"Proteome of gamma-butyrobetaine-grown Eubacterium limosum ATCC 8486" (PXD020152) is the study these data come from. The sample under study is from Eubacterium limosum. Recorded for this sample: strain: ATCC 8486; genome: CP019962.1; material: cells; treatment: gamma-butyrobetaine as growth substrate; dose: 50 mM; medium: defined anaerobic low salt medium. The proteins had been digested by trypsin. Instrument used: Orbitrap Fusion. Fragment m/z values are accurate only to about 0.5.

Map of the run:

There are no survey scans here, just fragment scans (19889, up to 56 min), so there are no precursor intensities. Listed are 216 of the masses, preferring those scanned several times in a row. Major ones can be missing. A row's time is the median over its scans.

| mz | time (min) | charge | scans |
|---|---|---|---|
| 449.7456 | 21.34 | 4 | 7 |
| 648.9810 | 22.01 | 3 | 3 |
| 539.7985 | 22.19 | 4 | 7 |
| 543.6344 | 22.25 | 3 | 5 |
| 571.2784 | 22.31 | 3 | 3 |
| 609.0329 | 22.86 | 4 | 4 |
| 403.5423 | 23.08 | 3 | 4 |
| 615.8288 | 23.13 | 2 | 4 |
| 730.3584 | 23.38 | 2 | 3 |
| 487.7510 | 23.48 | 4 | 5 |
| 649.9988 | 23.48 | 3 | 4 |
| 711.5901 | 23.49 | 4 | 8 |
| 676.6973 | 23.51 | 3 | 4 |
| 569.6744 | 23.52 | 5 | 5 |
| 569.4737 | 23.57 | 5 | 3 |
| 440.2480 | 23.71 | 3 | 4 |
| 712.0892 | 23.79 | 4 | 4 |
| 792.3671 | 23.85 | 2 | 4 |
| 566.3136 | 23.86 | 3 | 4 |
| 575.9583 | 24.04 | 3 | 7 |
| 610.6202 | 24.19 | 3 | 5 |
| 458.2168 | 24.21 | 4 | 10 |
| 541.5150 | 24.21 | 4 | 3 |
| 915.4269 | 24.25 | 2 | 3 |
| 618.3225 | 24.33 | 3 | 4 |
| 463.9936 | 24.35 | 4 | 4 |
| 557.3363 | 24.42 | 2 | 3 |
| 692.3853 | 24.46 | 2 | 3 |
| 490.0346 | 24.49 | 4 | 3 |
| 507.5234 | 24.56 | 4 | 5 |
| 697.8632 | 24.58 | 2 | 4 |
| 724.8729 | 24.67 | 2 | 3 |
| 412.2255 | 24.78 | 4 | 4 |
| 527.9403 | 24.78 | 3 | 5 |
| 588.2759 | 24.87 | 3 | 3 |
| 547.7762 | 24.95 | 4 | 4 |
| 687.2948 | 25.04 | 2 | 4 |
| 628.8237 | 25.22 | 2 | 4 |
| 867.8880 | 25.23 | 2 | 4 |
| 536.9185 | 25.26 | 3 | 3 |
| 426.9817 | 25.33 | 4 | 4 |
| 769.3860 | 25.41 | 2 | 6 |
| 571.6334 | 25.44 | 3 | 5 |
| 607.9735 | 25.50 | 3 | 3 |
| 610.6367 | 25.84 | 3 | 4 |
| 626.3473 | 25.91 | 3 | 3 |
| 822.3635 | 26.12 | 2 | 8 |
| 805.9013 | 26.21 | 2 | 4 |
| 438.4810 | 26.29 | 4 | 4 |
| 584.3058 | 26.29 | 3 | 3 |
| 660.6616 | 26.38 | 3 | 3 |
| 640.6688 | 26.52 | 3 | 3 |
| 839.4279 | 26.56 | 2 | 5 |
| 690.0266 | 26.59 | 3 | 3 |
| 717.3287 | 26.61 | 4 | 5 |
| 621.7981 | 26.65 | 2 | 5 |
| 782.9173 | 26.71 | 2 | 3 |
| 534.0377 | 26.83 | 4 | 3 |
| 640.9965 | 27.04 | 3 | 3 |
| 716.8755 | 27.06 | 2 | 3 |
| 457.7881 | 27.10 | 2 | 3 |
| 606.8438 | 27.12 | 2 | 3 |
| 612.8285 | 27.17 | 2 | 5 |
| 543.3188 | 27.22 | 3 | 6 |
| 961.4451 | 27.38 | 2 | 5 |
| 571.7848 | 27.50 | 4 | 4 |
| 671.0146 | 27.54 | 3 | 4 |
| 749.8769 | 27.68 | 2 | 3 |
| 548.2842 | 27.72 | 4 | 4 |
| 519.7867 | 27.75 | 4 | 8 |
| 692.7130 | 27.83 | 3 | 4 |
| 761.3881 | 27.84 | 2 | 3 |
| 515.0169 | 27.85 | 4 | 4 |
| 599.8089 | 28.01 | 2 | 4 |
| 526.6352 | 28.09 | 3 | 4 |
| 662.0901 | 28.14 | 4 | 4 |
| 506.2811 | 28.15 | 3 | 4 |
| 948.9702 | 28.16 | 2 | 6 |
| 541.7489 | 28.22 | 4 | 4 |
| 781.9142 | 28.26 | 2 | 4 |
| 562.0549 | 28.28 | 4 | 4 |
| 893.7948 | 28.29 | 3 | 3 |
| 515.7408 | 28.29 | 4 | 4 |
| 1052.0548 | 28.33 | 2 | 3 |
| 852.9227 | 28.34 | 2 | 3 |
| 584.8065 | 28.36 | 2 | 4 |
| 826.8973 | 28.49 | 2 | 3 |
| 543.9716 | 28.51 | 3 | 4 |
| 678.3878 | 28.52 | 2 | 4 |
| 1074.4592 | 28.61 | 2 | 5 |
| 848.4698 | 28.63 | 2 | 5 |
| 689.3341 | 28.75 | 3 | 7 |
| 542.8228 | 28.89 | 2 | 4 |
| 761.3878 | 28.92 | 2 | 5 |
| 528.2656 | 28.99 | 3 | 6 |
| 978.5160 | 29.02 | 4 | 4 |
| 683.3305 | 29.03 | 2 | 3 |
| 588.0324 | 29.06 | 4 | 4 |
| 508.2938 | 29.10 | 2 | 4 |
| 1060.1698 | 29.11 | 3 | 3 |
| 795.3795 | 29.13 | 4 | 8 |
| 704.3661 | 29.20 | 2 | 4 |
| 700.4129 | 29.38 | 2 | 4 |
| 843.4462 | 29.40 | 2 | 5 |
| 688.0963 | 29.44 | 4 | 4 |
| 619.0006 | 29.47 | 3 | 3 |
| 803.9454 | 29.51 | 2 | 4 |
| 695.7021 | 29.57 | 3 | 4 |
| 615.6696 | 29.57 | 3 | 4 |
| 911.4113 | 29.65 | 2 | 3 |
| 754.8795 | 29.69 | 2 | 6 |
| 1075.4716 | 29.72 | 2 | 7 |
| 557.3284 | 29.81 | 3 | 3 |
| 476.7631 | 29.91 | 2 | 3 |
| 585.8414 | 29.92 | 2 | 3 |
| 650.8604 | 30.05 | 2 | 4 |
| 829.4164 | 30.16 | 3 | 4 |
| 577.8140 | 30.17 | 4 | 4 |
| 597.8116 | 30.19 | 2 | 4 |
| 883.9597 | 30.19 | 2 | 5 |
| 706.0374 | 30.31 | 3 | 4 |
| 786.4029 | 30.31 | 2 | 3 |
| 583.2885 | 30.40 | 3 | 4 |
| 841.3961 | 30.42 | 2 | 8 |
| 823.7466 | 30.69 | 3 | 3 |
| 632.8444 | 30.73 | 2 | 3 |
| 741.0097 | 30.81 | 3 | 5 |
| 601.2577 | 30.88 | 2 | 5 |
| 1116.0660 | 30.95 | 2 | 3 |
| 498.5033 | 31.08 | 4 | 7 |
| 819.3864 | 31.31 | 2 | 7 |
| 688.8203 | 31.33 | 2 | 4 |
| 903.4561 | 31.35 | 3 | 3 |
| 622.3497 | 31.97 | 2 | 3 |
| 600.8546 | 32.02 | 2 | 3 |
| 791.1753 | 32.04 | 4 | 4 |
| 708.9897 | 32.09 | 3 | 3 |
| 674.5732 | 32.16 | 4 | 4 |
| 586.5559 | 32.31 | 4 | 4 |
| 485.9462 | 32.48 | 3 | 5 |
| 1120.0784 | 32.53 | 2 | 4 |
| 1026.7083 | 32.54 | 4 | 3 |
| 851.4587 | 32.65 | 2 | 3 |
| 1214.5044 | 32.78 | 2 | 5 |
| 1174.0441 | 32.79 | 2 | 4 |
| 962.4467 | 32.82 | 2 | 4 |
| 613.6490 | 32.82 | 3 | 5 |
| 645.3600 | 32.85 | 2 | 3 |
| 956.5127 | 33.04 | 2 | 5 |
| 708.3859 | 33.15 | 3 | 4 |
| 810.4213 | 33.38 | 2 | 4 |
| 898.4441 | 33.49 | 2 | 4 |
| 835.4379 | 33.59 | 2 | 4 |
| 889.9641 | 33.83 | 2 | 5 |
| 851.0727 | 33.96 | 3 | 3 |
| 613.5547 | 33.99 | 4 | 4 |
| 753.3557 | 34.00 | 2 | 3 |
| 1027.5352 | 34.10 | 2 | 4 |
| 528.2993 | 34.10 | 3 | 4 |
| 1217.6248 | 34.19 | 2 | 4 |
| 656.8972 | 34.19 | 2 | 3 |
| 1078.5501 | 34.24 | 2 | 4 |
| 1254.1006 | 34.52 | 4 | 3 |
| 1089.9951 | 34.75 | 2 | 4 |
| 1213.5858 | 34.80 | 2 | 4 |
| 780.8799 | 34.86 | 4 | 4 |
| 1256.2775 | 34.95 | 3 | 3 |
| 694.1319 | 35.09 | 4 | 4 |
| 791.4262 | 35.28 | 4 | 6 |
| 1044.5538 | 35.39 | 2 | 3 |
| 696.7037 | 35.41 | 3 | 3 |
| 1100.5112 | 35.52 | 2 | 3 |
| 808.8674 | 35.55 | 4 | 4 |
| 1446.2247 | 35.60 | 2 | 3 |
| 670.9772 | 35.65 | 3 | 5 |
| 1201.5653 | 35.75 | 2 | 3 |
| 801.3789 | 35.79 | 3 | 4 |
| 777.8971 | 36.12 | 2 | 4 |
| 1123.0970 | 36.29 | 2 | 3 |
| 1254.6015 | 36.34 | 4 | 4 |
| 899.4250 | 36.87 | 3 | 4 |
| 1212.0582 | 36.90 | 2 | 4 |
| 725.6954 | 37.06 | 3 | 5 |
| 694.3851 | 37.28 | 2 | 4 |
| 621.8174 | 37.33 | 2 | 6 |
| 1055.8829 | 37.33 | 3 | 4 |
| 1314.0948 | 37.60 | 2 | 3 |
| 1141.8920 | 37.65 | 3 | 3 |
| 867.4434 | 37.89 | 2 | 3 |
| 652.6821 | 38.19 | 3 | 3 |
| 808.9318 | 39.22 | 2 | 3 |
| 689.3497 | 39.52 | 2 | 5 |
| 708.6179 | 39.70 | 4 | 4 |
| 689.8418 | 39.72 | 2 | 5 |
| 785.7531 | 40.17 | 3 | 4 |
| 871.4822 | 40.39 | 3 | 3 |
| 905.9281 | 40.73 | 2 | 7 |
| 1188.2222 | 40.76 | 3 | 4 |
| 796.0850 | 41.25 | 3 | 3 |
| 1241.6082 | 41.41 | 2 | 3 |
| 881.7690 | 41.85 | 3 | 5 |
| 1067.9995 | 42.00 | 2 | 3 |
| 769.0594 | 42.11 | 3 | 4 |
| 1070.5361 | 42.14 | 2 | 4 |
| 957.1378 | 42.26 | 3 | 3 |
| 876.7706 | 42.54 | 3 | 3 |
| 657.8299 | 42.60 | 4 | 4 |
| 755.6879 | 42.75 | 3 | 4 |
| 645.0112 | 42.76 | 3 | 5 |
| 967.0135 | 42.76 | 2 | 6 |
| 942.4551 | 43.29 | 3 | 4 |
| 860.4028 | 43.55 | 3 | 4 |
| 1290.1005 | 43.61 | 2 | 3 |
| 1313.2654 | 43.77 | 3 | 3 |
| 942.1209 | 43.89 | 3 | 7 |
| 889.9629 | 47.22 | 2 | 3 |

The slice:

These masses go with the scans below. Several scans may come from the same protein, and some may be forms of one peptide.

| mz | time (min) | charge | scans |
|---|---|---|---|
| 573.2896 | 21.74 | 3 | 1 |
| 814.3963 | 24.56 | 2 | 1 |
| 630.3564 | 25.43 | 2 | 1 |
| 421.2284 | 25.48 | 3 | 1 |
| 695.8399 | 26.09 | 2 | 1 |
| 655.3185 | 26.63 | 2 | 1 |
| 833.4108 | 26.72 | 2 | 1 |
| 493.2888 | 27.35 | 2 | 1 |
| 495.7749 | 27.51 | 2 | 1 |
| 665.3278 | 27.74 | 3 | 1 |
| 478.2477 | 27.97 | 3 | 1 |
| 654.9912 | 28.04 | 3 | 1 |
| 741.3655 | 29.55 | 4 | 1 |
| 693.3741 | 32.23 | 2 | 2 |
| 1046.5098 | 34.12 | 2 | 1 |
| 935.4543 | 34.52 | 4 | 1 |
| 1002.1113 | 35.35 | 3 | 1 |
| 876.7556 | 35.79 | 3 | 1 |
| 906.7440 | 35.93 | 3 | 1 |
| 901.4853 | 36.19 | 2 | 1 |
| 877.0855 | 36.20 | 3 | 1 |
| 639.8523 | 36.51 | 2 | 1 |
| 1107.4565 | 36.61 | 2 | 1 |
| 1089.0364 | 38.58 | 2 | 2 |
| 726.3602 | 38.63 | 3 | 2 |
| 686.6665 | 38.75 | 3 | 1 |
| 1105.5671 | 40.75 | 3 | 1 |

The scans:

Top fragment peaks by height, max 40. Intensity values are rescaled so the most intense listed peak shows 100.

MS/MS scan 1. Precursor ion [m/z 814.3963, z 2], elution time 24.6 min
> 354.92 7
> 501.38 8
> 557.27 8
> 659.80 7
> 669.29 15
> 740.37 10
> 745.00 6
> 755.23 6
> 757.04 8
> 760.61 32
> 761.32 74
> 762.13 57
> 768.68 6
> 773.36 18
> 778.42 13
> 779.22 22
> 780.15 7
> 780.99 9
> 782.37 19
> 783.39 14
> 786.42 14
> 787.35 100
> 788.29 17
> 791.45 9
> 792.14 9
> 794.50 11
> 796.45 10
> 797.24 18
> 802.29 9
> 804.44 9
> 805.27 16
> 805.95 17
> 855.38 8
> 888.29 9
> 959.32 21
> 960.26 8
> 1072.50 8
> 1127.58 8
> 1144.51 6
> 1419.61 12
Suggested sequence: HAFEALADNASPAASR, 0.90
From: Formate C-acetyltransferase/glycerol dehydratase family glycyl radical enzyme (B2M23_04510, A0AAC9QSK9)
Annotation: 501.38 = y5; 669.29 = b6; 740.37 = b7; 755.23 = y8-H2O; 773.36 = y8; 805.27 = parent-H2O(2+); 855.38 = b8; 888.29 = y9; 959.32 = y10; 960.26 = y10 13C; 1072.50 = y11; 1127.58 = b11; 1419.61 = y14

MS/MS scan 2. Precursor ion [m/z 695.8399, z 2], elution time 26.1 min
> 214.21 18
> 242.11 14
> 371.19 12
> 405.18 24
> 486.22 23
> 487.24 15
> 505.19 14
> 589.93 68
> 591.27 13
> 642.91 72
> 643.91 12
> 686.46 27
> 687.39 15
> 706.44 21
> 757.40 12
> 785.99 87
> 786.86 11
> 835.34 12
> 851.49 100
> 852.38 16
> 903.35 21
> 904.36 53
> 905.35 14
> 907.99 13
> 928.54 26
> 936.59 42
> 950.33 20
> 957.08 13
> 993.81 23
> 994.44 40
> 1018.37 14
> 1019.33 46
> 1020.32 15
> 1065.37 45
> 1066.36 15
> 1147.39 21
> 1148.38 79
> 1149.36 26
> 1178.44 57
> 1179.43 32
Suggested sequence: LVIDDEDSVTER, 0.99
From: Cobyric acid synthase (cobQ, A0AAC9W3D3)
Annotation: 405.18 = y3; 486.22 = y4-H2O; 589.93 = y10(2+); 591.27 = y5; 835.34 = y7; 950.33 = y8; 1065.37 = y9; 1066.36 = y9 13C; 1178.44 = y10; 1179.43 = y10 13C

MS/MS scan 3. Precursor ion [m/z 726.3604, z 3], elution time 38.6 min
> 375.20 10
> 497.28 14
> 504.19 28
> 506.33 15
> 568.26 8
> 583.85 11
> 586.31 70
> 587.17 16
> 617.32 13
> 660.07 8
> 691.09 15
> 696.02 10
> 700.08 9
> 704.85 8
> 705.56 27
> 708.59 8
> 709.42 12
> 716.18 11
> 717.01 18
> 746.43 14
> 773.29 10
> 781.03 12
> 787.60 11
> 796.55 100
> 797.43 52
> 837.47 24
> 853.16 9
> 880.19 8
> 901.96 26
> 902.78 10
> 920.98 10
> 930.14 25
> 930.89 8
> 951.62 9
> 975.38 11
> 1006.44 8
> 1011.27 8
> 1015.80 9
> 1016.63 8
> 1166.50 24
Suggested sequence: TGC[Carbamidomethyl]PGLPNTLC[Carbamidomethyl]FIELEVEK, 0.99
From: Flavin reductase (PTZ04_12360, A0ABT5UQ14)
Annotation: 375.20 = y3; 497.28 = b10-H2O(2+); 504.19 = y4; 506.33 = b10(2+); 568.26 = b6-H2O; 583.85 = y9(2+); 586.31 = b6 or b11(2+); 617.32 = y5; 660.07 = b12(2+); 691.09 = y11(2+); 746.43 = y6; 781.03 = b14(2+); 787.60 = y13-H2O(2+); 796.55 = y13(2+); 837.47 = b15(2+); 853.16 = y14(2+); 901.96 = b16(2+); 920.98 = y16-H2O(2+); 930.14 = y16(2+); 951.62 = b17(2+); 1006.44 = y8; 1166.50 = y9

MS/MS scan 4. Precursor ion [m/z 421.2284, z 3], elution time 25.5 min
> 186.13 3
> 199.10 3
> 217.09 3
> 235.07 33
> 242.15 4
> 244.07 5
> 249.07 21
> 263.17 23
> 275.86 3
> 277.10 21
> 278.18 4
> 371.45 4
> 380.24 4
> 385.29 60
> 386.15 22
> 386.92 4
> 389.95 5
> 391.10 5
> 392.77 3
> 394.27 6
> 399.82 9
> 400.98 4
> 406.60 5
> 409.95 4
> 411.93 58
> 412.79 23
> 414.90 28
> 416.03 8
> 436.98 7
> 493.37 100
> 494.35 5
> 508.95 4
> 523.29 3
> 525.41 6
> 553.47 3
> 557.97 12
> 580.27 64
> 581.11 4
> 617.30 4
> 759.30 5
Suggested sequence: FELIEEEKPK, 0.99
From: Flavin reductase (PTZ04_12360, A0ABT5UQ14)
Annotation: 244.07 = y2; 249.07 = a2; 277.10 = b2; 380.24 = y6(2+); 493.37 = y8(2+); 557.97 = y9(2+); 759.30 = y6

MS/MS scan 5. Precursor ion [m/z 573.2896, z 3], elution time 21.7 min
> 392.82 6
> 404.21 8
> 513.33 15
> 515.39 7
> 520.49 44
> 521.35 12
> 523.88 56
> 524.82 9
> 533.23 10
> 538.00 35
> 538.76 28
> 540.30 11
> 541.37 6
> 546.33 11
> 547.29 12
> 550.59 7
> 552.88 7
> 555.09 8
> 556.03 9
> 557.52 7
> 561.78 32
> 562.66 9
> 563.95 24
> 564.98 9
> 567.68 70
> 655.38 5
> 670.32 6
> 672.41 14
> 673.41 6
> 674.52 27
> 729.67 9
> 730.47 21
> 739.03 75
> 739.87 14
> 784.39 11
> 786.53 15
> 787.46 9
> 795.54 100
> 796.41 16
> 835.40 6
Suggested sequence: KIESVDYVNHETQR, 0.99
From: Formate C-acetyltransferase/glycerol dehydratase family glycyl radical enzyme (B2M23_04510, A0AAC9QSK9)
Annotation: 392.82 = y6(2+); 404.21 = y3; 523.88 = y8(2+); 533.23 = y4; 540.30 = b5-NH3; 557.52 = b5; 567.68 = parent-H2O(3+); 655.38 = b6-NH3; 670.32 = y5; 672.41 = b6; 673.41 = b6 13C; 674.52 = y11(2+); 739.03 = y12(2+); 784.39 = y6; 795.54 = y13(2+); 835.40 = b7

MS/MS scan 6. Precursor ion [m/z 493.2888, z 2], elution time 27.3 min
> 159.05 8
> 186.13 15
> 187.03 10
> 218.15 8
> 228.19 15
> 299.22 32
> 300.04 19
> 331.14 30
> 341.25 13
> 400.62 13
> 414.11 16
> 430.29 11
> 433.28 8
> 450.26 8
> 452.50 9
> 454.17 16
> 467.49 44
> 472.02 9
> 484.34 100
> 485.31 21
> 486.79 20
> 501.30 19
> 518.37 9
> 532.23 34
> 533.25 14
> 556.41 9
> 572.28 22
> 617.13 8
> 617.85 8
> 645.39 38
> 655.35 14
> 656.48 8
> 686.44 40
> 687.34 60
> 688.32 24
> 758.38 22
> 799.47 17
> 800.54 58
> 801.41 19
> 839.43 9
Suggested sequence: QVQEALVAK, 0.55; or LNIIVEER, 0.20; or something unlisted, 0.25
Different peptides fit this precursor.
From: N-acetylmuramoyl-L-alanine amidase (B2M23_20745, A0AAC9QYG7), if the peptide is right
Annotation, assuming the first: 218.15 = y2; 228.19 = b2; 299.22 = y3-H2O; 430.29 = y4; 484.34 = parent-H2O(2+); 501.30 = y5; 556.41 = b5; 758.38 = y7; 839.43 = b8

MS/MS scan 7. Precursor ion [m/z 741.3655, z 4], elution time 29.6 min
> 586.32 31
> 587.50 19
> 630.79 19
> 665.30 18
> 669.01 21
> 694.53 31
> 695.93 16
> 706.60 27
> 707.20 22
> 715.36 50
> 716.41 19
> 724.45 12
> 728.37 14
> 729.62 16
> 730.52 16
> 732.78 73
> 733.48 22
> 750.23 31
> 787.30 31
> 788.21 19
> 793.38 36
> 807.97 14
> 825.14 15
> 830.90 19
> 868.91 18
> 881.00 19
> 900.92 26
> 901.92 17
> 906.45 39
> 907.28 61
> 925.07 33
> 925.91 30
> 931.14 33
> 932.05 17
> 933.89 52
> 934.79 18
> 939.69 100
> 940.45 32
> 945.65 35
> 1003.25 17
Suggested sequence: TASSAEKEEANRLPEFEDNEELNLVK, 0.99
From: DNA topoisomerase 1 (topA, A0AAC9QXI7)
Annotation: 586.32 = y5; 694.53 = b13(2+); 715.36 = y6; 716.41 = y6 13C; 750.23 = b20(3+); 881.00 = b16(2+); 939.69 = b25(3+); 945.65 = b17(2+); 1003.25 = b18(2+)

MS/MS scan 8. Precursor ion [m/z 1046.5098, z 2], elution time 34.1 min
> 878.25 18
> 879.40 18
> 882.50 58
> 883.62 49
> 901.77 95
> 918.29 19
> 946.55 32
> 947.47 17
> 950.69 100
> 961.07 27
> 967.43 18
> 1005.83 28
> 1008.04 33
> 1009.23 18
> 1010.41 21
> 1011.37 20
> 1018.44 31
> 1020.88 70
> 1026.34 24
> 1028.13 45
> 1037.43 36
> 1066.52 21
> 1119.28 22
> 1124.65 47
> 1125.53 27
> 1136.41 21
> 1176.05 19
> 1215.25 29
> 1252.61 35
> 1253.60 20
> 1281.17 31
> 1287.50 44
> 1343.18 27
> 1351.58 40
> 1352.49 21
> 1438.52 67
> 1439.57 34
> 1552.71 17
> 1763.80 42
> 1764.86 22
Suggested sequence: AQGAPDISVQVFC[Carbamidomethyl]DDIVEK selected as M+1, 0.99
From: Hydantoinase/oxoprolinase family protein (PTZ04_09975, A0ABT5UNR7)
Annotation: 878.25 = y7; 882.50 = y15(2+); 918.29 = y16(2+); 946.55 = y17(2+); 967.43 = b10; 1010.41 = y18(2+); 1066.52 = b11; 1124.65 = y9; 1125.53 = y9 13C; 1252.61 = y10; 1253.60 = y10 13C; 1351.58 = y11; 1352.49 = y11 13C; 1438.52 = y12; 1439.57 = y12 13C; 1763.80 = y15; 1764.86 = y15 13C

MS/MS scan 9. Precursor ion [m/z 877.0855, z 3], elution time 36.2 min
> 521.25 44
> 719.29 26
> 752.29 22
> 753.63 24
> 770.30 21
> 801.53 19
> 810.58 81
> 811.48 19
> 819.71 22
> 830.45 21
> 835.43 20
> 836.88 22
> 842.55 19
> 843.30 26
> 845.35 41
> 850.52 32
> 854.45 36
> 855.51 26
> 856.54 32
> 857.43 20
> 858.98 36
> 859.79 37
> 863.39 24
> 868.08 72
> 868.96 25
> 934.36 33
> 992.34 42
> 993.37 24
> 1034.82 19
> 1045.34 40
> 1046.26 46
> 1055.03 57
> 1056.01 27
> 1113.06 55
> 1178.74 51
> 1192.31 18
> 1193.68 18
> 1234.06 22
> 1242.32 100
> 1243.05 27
Suggested sequence: AFKEEQYDLLAETVEN[Deamidated]NLDMQK, 0.50; or AFKEEQYDLLAETVENN[Deamidated]LDMQK, 0.30; or something unlisted, 0.20
Positional isomers that this scan does not fully resolve.
From: Cobyric acid synthase (cobQ, A0AAC9W3D3)
Annotation, assuming the first: 521.25 = y4; 719.29 = b12(2+); 753.63 = y13(2+); 770.30 = b13(2+); 819.71 = b14(2+); 863.39 = y7; 992.34 = y8; 993.37 = y8 13C; 1055.03 = b18(2+); 1192.31 = y10; 1242.32 = b21(2+)

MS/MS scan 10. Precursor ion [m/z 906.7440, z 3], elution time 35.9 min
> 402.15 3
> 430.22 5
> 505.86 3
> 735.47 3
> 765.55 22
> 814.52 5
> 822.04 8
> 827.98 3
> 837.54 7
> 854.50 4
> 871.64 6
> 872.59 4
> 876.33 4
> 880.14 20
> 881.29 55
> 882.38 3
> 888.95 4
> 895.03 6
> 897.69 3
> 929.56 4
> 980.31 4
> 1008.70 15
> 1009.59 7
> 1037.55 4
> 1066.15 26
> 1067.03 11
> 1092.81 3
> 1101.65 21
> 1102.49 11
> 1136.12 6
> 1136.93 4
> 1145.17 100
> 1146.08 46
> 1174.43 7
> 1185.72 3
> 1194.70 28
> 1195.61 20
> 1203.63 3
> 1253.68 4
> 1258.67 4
Suggested sequence: SDGAVSADGTVMGTYLHGVFDNDSFR, 0.90
From: Cobyric acid synthase (cobQ, A0AAC9W3D3)
Annotation: 402.15 = a5; 430.22 = b5; 880.14 = y15(2+); 929.56 = y16(2+); 1008.70 = y18(2+); 1066.15 = y19(2+); 1101.65 = y20(2+); 1145.17 = y21(2+); 1194.70 = y22(2+); 1258.67 = y24(2+)

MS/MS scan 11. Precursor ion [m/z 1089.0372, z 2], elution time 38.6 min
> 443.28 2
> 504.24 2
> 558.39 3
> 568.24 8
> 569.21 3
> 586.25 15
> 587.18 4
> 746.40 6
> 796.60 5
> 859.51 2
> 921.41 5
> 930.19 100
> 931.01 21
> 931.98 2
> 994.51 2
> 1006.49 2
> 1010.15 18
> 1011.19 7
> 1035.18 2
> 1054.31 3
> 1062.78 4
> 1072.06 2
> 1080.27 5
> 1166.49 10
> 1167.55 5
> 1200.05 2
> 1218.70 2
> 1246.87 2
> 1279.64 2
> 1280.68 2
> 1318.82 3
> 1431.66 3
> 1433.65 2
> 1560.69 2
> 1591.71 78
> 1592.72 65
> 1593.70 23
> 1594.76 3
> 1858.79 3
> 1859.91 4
The same neutral mass as scan 3, at another charge and at about the same time. Recurring here: that scan's y4, y6, y8, y9, y13(2+) and y16(2+).
Suggested sequence: TGC[Carbamidomethyl]PGLPNTLC[Carbamidomethyl]FIELEVEK, 0.99
From: Flavin reductase (PTZ04_12360, A0ABT5UQ14)
Annotation: 504.24 = y4; 558.39 = a6; 568.24 = b6-H2O; 569.21 = b6-H2O 13C; 586.25 = b6; 587.18 = b6 13C; 746.40 = y6; 796.60 = y13(2+); 859.51 = y7; 930.19 = y16(2+); 994.51 = b10-NH3; 1006.49 = y8; 1010.15 = y17(2+); 1080.27 = parent-H2O(2+); 1166.49 = y9; 1167.55 = y9 13C; 1279.64 = y10; 1280.68 = y10 13C; 1431.66 = b13; 1560.69 = b14; 1591.71 = y13; 1592.72 = y13 13C; 1858.79 = y16; 1859.91 = y16 13C

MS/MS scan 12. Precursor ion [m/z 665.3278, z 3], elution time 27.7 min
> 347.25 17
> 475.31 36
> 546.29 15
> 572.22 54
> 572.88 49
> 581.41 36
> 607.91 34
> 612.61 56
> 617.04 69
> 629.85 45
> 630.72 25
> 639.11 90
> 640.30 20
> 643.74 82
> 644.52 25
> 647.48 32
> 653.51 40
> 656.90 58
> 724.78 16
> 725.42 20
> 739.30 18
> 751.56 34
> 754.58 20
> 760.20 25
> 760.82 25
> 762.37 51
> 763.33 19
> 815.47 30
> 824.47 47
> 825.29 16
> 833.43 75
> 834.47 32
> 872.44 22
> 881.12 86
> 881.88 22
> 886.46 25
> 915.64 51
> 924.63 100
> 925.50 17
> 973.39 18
Suggested sequence: HTGC[Carbamidomethyl]IASAYSIADTAQLSK, 0.99
From: Shikimate dehydrogenase (NADP(+)) (aroE, A0AAC9QVJ5)
Annotation: 347.25 = y3; 475.31 = y4; 546.29 = y5; 581.41 = b11(2+); 617.04 = b12(2+); 647.48 = y6; 724.78 = b14(2+); 760.20 = b15(2+); 762.37 = y7; 763.33 = y7 13C; 815.47 = y8-H2O or b16-H2O(2+); 824.47 = b16(2+); 833.43 = y8; 834.47 = y8 13C; 881.12 = b17(2+); 924.63 = b18(2+)

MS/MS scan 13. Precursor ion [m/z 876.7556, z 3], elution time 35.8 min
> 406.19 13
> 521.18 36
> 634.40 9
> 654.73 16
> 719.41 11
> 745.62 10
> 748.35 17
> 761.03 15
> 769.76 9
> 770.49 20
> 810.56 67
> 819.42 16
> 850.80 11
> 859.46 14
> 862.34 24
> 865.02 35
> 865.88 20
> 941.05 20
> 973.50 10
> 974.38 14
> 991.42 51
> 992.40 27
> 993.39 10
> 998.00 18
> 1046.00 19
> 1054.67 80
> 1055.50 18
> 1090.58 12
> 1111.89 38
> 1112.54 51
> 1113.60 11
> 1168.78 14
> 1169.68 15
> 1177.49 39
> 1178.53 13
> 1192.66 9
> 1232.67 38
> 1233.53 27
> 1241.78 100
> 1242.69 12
Suggested sequence: AFKEEQYDLLAETVENNLDMQK, 0.99
From: Cobyric acid synthase (cobQ, A0AAC9W3D3)
Annotation: 406.19 = y3; 521.18 = y4; 634.40 = y5; 654.73 = b11(2+); 719.41 = b12(2+); 748.35 = y6; 761.03 = b13-H2O(2+); 769.76 = b13(2+); 810.56 = b14-H2O(2+); 819.42 = b14(2+); 862.34 = y7; 941.05 = b16(2+); 973.50 = y8-H2O; 974.38 = y8-NH3; 991.42 = y8; 992.40 = y8 13C; 998.00 = b17(2+); 1054.67 = b18(2+); 1090.58 = y9; 1111.89 = b19(2+); 1168.78 = b20-H2O(2+); 1177.49 = b20(2+); 1232.67 = b21-H2O(2+); 1241.78 = b21(2+)

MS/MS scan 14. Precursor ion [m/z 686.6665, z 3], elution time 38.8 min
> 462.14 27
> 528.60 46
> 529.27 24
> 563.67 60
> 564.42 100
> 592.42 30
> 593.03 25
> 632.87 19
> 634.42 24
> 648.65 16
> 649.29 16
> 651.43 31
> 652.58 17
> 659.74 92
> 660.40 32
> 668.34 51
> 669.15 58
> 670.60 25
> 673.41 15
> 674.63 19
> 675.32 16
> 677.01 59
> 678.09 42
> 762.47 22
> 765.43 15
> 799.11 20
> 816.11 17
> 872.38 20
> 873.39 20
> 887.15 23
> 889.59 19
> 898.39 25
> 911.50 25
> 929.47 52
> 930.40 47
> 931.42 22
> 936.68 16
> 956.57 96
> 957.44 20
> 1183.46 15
Suggested sequence: DAVNEFSFC[Carbamidomethyl]ILQATSEVK, 0.99
From: Formate C-acetyltransferase/glycerol dehydratase family glycyl radical enzyme (B2M23_04510, A0AAC9QSK9)
Annotation: 529.27 = b5; 592.42 = b10(2+); 634.42 = y6; 649.29 = b11(2+); 762.47 = y7; 765.43 = y13(2+); 799.11 = b14(2+); 887.15 = y15(2+); 936.68 = y16(2+); 956.57 = b17(2+); 1183.46 = b10

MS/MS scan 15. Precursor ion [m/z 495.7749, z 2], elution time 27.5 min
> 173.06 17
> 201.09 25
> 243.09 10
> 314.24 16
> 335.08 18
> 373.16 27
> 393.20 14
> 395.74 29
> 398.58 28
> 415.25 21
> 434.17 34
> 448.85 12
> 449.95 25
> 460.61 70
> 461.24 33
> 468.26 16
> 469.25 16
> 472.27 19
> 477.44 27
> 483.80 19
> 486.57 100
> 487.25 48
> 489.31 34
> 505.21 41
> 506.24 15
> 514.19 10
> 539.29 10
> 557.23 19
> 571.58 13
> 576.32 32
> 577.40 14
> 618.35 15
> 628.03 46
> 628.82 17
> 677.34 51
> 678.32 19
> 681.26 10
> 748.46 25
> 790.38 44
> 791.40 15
Suggested sequence: SLLTAAVC[Carbamidomethyl]R, 0.99
From: Cobyric acid synthase (cobQ, A0AAC9W3D3)
Annotation: 173.06 = a2; 201.09 = b2; 314.24 = b3; 335.08 = y2; 395.74 = y7(2+); 415.25 = b4; 434.17 = y3; 468.26 = b5-H2O; 486.57 = parent-H2O(2+); 505.21 = y4; 506.24 = y4 13C; 539.29 = b6-H2O; 557.23 = b6; 576.32 = y5; 577.40 = y5 13C; 677.34 = y6; 678.32 = y6 13C; 790.38 = y7; 791.40 = y7 13C

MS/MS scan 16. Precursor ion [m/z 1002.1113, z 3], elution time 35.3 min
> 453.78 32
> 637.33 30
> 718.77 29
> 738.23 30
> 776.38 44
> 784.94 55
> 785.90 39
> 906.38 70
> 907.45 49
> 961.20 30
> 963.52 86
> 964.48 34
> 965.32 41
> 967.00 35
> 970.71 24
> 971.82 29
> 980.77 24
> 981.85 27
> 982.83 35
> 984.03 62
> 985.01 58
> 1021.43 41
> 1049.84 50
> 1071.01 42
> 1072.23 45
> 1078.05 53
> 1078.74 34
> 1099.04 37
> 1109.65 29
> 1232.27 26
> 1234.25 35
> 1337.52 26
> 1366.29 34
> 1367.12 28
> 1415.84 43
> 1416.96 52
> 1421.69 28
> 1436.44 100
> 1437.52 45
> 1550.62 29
Suggested sequence: AMAYEDQN[Deamidated]GNELVIDDDFGPATEYAVR, 0.70; or AMAYEDQNGN[Deamidated]ELVIDDDFGPATEYAVR, 0.10; or AMAYEDQ[Deamidated]NGNELVIDDDFGPATEYAVR, 0.05; or something unlisted, 0.15
Positional isomers that this scan does not fully resolve.
From: N-acetylmuramoyl-L-alanine amidase (B2M23_20745, A0AAC9QYG7)
Annotation, assuming the first: 453.78 = y8(2+); 637.33 = y5; 718.77 = b13(2+); 738.23 = y6; 784.94 = y14(2+); 906.38 = y8; 907.45 = y8 13C; 963.52 = y9; 964.48 = y9 13C; 1021.43 = b18(2+); 1049.84 = b19(2+); 1337.52 = b12; 1366.29 = y24(2+) or b25(2+); 1415.84 = b26(2+); 1436.44 = b13; 1437.52 = b13 13C; 1550.62 = y14-H2O

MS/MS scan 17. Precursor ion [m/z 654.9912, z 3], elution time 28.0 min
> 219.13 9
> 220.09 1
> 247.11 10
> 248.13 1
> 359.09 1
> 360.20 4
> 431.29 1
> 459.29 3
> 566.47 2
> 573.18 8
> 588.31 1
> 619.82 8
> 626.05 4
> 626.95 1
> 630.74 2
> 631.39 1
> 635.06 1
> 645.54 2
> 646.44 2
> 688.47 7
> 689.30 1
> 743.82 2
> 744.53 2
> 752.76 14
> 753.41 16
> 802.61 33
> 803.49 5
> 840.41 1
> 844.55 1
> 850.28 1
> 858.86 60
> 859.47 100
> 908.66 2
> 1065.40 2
Suggested sequence: FVLVEDEPEDGLSKEEK, 0.99
From: Flavin reductase (PTZ04_12360, A0ABT5UQ14)
Annotation: 219.13 = a2; 247.11 = b2; 360.20 = b3; 459.29 = b4; 573.18 = y15(3+); 630.74 = y11(2+); 688.47 = y12(2+); 752.76 = y13(2+); 802.61 = y14(2+); 858.86 = y15(2+)

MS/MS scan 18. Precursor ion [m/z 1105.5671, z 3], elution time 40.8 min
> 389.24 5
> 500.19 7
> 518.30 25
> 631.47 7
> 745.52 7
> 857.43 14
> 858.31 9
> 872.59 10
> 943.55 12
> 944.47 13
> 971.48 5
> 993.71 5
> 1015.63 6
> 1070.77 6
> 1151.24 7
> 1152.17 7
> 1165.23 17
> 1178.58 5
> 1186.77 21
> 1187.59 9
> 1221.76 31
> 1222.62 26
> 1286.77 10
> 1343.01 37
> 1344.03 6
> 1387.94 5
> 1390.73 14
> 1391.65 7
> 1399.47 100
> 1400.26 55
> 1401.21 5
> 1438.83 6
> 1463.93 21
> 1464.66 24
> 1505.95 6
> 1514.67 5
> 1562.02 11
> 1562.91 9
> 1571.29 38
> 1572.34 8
Suggested sequence: ELVVGAVNAQTDKDPDAYVDEAAAQILETIR, 0.90
From: Hydantoinase/oxoprolinase family protein (PTZ04_09975, A0ABT5UNR7)
Annotation: 389.24 = y3; 500.19 = y4-H2O; 518.30 = y4; 631.47 = y5; 872.59 = y7; 943.55 = y8; 993.71 = b19(2+); 1151.24 = b22(2+); 1186.77 = b23(2+); 1221.76 = b24(2+); 1343.01 = b26(2+); 1399.47 = b27(2+); 1463.93 = b28(2+); 1514.67 = b29(2+); 1562.02 = b30-H2O(2+)

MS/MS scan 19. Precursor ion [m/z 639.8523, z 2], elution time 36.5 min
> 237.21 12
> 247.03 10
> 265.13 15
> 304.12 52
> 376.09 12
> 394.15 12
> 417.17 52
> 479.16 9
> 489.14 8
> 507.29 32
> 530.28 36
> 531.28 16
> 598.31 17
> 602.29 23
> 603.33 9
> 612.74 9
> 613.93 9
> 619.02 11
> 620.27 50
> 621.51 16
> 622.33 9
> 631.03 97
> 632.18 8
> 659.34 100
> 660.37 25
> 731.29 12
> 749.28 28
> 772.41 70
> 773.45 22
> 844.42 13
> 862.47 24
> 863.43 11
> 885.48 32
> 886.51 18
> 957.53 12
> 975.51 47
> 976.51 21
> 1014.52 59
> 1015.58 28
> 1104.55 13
Suggested sequence: YTELLELLER, 0.99
From: Transcriptional regulator (B2M23_02645, A0AAC9QRP2)
Annotation: 237.21 = a2; 247.03 = b2-H2O; 265.13 = b2; 304.12 = y2; 376.09 = b3-H2O; 394.15 = b3; 417.17 = y3; 479.16 = a4; 489.14 = b4-H2O; 507.29 = b4; 530.28 = y4; 531.28 = y4 13C; 602.29 = b5-H2O; 603.33 = b5-H2O 13C; 620.27 = b5; 631.03 = parent-H2O(2+); 659.34 = y5; 660.37 = y5 13C; 731.29 = b6-H2O; 749.28 = b6; 772.41 = y6; 773.45 = y6 13C; 844.42 = b7-H2O; 862.47 = b7; 863.43 = b7 13C; 885.48 = y7; 886.51 = y7 13C; 957.53 = b8-H2O; 975.51 = b8; 976.51 = b8 13C; 1014.52 = y8; 1015.58 = y8 13C; 1104.55 = b9

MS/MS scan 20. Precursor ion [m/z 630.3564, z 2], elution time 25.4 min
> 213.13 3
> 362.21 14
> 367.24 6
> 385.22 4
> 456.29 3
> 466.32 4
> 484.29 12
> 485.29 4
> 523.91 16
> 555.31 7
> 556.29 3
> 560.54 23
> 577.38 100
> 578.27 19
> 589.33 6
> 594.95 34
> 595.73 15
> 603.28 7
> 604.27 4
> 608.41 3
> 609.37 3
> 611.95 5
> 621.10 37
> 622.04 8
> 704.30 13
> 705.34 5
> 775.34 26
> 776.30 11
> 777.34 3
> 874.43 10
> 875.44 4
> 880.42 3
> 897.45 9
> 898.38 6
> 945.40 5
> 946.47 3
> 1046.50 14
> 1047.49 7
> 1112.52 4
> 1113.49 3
Suggested sequence: none found

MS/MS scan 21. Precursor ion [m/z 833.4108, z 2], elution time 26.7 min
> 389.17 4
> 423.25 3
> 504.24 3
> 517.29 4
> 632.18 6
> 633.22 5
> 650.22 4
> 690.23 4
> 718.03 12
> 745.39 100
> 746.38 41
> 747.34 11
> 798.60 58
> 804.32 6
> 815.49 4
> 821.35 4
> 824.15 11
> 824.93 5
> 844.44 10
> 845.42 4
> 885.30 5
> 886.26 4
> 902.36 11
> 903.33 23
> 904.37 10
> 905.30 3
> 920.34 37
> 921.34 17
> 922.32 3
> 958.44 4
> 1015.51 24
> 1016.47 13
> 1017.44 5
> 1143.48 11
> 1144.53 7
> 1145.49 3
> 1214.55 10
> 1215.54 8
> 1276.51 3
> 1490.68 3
Suggested sequence: TEGYAQGNVPMQTLR selected as M+1, 0.90
From: Small ribosomal subunit protein uS3 (rpsC, A0A0U3E0D1)
Annotation: 389.17 = y3; 504.24 = b5-H2O; 517.29 = y4; 632.18 = b6-H2O; 650.22 = b6; 690.23 = b7-NH3; 718.03 = y13(2+); 745.39 = y6; 746.38 = y6 13C; 804.32 = b8-NH3; 821.35 = b8; 824.15 = parent-H2O(2+); 844.44 = y7; 845.42 = y7 13C; 902.36 = b9-H2O; 903.33 = b9-NH3; 904.37 = b9-NH3 13C; 920.34 = b9; 921.34 = b9 13C; 958.44 = y8; 1015.51 = y9; 1016.47 = y9 13C; 1017.44 = b10; 1143.48 = y10; 1144.53 = y10 13C; 1214.55 = y11; 1215.54 = y11 13C; 1276.51 = b12; 1490.68 = b14

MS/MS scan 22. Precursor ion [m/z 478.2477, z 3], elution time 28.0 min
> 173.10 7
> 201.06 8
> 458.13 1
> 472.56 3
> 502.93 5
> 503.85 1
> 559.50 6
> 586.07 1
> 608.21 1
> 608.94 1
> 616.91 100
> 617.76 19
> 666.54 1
Suggested sequence: TVDLGTHNMFIGK, 0.90
From: Flavin reductase (PTZ04_12360, A0ABT5UQ14)
Annotation: 173.10 = a2; 201.06 = b2; 472.56 = parent-H2O(3+); 502.93 = y9(2+); 559.50 = y10(2+); 616.91 = y11(2+)

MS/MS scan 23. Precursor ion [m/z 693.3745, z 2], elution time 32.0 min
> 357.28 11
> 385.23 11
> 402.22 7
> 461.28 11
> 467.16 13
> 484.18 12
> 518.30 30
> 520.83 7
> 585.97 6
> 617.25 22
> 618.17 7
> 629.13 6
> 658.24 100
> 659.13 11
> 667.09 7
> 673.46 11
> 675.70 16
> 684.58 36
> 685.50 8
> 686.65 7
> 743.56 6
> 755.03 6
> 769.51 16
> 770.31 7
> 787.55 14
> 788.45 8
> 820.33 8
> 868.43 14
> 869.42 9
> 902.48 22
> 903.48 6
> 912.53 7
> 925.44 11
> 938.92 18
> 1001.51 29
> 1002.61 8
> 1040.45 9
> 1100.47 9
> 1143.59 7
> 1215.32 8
Suggested sequence: N[Deamidated]GLVVDGIVGNATR, 0.90
From: N-acetylmuramoyl-L-alanine amidase (B2M23_20745, A0AAC9QYG7)
Annotation: 385.23 = b4; 461.28 = y4; 467.16 = b5-NH3; 484.18 = b5; 518.30 = y5; 617.25 = y6; 618.17 = y6 13C; 684.58 = parent-H2O(2+); 769.51 = b8 or y8-H2O; 787.55 = y8; 788.45 = y8 13C; 868.43 = b9; 869.42 = b9 13C; 902.48 = y9; 903.48 = y9 13C; 925.44 = b10; 1001.51 = y10; 1002.61 = y10 13C; 1100.47 = y11

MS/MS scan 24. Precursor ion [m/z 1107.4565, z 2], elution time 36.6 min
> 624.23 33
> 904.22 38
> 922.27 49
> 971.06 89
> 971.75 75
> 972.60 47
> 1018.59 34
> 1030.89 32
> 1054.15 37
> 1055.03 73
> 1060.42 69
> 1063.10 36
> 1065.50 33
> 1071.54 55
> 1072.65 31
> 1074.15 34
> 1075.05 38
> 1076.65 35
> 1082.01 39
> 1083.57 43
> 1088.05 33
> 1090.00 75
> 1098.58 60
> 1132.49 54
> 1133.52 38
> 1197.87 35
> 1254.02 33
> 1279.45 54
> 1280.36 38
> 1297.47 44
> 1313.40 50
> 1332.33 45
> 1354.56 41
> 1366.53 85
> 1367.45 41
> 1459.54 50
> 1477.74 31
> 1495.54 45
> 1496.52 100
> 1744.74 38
Suggested sequence: TGDPNSFESFDDFMDAYQK, 0.99
From: Formate C-acetyltransferase/glycerol dehydratase family glycyl radical enzyme (B2M23_04510, A0AAC9QSK9)
Annotation: 624.23 = y5; 922.27 = y15(2+); 971.06 = y16(2+); 1098.58 = parent-H2O(2+); 1132.49 = y9; 1133.52 = y9 13C; 1279.45 = y10; 1280.36 = y10 13C; 1366.53 = y11; 1367.45 = y11 13C; 1459.54 = b13; 1495.54 = y12

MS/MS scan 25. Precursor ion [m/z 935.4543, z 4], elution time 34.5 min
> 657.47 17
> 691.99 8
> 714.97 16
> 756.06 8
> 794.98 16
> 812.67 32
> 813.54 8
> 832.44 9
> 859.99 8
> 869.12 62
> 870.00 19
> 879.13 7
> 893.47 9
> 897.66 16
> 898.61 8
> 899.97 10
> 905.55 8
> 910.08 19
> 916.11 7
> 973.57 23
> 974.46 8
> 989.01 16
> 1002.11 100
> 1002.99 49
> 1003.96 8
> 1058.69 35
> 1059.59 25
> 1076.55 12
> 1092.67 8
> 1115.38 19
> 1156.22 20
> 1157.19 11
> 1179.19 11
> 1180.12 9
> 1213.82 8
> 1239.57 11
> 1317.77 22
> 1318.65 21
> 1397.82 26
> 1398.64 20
Suggested sequence: HTAGVPVIGIC[Carbamidomethyl]GGYQILGDEIC[Carbamidomethyl]DPHC[Carbamidomethyl]VESTVGSIK, 0.90
From: Cobyric acid synthase (cobQ, A0AAC9W3D3)
Annotation: 657.47 = y12(2+); 691.99 = b14(2+); 714.97 = y13(2+); 756.06 = b15(2+); 794.98 = y14(2+); 812.67 = b16(2+); 832.44 = b9; 869.12 = b17(2+); 879.13 = y24(3+); 897.66 = b18(2+); 916.11 = y16(2+); 973.57 = y17(2+); 989.01 = y27(3+); 1002.11 = y18(2+); 1058.69 = y19(2+); 1115.38 = y20(2+); 1156.22 = b22(2+); 1179.19 = y21(2+); 1213.82 = b23(2+); 1317.77 = y24(2+); 1397.82 = y25(2+)

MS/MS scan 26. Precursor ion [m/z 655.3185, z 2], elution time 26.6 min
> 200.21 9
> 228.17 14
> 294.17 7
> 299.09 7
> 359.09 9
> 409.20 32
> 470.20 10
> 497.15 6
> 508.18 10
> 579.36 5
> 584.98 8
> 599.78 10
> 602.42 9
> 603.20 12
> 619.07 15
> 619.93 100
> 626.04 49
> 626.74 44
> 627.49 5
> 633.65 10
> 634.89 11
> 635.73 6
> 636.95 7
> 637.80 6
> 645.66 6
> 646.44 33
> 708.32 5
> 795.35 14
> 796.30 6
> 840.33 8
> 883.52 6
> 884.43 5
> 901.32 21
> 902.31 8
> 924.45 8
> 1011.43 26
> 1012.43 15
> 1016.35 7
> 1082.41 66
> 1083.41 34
Suggested sequence: NIASESEAVDFK, 0.99
From: Cobyric acid synthase (cobQ, A0AAC9W3D3)
Annotation: 200.21 = a2; 228.17 = b2; 294.17 = y2; 299.09 = b3; 409.20 = y3; 508.18 = y4; 579.36 = y5; 602.42 = b6; 646.44 = parent-H2O(2+); 708.32 = y6; 795.35 = y7; 796.30 = y7 13C; 883.52 = b9-H2O; 901.32 = b9; 902.31 = b9 13C; 924.45 = y8; 1011.43 = y9; 1012.43 = y9 13C; 1016.35 = b10; 1082.41 = y10; 1083.41 = y10 13C

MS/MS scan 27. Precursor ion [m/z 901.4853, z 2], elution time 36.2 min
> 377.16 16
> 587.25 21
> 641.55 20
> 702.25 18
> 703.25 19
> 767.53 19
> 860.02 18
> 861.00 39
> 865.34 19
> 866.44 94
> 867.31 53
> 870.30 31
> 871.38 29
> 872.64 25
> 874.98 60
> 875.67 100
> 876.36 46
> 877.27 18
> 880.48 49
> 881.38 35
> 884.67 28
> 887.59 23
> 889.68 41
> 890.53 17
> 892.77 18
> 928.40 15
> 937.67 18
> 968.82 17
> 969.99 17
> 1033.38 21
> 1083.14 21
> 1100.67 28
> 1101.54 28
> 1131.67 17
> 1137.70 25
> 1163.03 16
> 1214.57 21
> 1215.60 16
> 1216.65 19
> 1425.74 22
Suggested sequence: LVEFVLNDGIDPLTEK, 0.90
From: Formate C-acetyltransferase/glycerol dehydratase family glycyl radical enzyme (B2M23_04510, A0AAC9QSK9)
Annotation: 377.16 = y3; 587.25 = y5; 702.25 = y6; 872.64 = y8; 892.77 = parent-H2O(2+); 1100.67 = b10; 1101.54 = y10; 1214.57 = y11; 1425.74 = b13

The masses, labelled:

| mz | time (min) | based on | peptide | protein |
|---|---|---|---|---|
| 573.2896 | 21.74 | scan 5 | KIESVDYVNHETQR | Formate C-acetyltransferase/glycerol dehydratase family glycyl radical enzyme (A0AAC9QSK9) |
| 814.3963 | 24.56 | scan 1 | HAFEALADNASPAASR | Formate C-acetyltransferase/glycerol dehydratase family glycyl radical enzyme (A0AAC9QSK9) |
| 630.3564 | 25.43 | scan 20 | unlabelled | - |
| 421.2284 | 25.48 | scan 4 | FELIEEEKPK | Flavin reductase (A0ABT5UQ14) |
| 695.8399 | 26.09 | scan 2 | LVIDDEDSVTER | cobQ |
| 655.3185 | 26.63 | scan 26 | NIASESEAVDFK | cobQ |
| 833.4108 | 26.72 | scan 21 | TEGYAQGNVPMQTLR selected as M+1 | rpsC |
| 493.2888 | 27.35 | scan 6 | QVQEALVAK (uncertain) | N-acetylmuramoyl-L-alanine amidase (A0AAC9QYG7), if the peptide is right |
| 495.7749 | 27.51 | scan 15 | SLLTAAVC[Carbamidomethyl]R | cobQ |
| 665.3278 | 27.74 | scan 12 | HTGC[Carbamidomethyl]IASAYSIADTAQLSK | aroE |
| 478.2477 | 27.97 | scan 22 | TVDLGTHNMFIGK | Flavin reductase (A0ABT5UQ14) |
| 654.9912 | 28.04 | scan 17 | FVLVEDEPEDGLSKEEK | Flavin reductase (A0ABT5UQ14) |
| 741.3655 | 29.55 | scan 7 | TASSAEKEEANRLPEFEDNEELNLVK | topA |
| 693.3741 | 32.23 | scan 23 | N[Deamidated]GLVVDGIVGNATR | N-acetylmuramoyl-L-alanine amidase (A0AAC9QYG7) |
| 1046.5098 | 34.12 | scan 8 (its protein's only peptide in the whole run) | AQGAPDISVQVFC[Carbamidomethyl]DDIVEK selected as M+1 | Hydantoinase/oxoprolinase family protein (A0ABT5UNR7) (rests on one peptide) |
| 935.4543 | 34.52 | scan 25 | HTAGVPVIGIC[Carbamidomethyl]GGYQILGDEIC[Carbamidomethyl]DPHC[Carbamidomethyl]VESTVGSIK | cobQ |
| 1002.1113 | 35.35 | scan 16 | AMAYEDQN[Deamidated]GNELVIDDDFGPATEYAVR (site uncertain) | N-acetylmuramoyl-L-alanine amidase (A0AAC9QYG7) |
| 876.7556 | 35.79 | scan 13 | AFKEEQYDLLAETVENNLDMQK | cobQ |
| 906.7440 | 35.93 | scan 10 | SDGAVSADGTVMGTYLHGVFDNDSFR | cobQ |
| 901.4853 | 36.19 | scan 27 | LVEFVLNDGIDPLTEK | Formate C-acetyltransferase/glycerol dehydratase family glycyl radical enzyme (A0AAC9QSK9) |
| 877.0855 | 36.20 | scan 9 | AFKEEQYDLLAETVEN[Deamidated]NLDMQK (site uncertain) | cobQ |
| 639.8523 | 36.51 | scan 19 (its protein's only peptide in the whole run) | YTELLELLER | Transcriptional regulator (A0AAC9QRP2) (rests on one peptide) |
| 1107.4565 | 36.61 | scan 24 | TGDPNSFESFDDFMDAYQK | Formate C-acetyltransferase/glycerol dehydratase family glycyl radical enzyme (A0AAC9QSK9) |
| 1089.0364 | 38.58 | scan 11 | TGC[Carbamidomethyl]PGLPNTLC[Carbamidomethyl]FIELEVEK | Flavin reductase (A0ABT5UQ14) |
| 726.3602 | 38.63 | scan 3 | TGC[Carbamidomethyl]PGLPNTLC[Carbamidomethyl]FIELEVEK | Flavin reductase (A0ABT5UQ14) |
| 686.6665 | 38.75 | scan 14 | DAVNEFSFC[Carbamidomethyl]ILQATSEVK | Formate C-acetyltransferase/glycerol dehydratase family glycyl radical enzyme (A0AAC9QSK9) |
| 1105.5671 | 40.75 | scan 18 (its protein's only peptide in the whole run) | ELVVGAVNAQTDKDPDAYVDEAAAQILETIR | Hydantoinase/oxoprolinase family protein (A0ABT5UNR7) (rests on one peptide) |

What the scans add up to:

- Scans 1, 5, 14, 24 and 27: 5 peptides of Formate C-acetyltransferase/glycerol dehydratase family glycyl radical enzyme (B2M23_04510, A0AAC9QSK9). These scans cover residues 184-197, 353-370, 456-471, 477-495 and 663-678 of its 791 residues.
- Scans 2, 9, 10, 13, 15, 25 and 26: 6 peptides of Cobyric acid synthase (cobQ, A0AAC9W3D3). These scans cover residues 19-27, 231-242, 323-357, 422-447 and 459-492 of its 499 residues.
- Scans 3, 4, 11, 17 and 22: 4 peptides of Flavin reductase (PTZ04_12360, A0ABT5UQ14). These scans cover residues 35-44, 74-90 and 191-222 of its 244 residues.
- Scans 8 and 18: 2 peptides of Hydantoinase/oxoprolinase family protein (PTZ04_09975, A0ABT5UNR7). These scans cover residues 350-380 and 487-505 of its 539 residues.
- Scans 16 and 23: 2 peptides of N-acetylmuramoyl-L-alanine amidase (B2M23_20745, A0AAC9QYG7). These scans cover residues 225-251 and 312-325 of its 330 residues. Scan 6 may belong here too.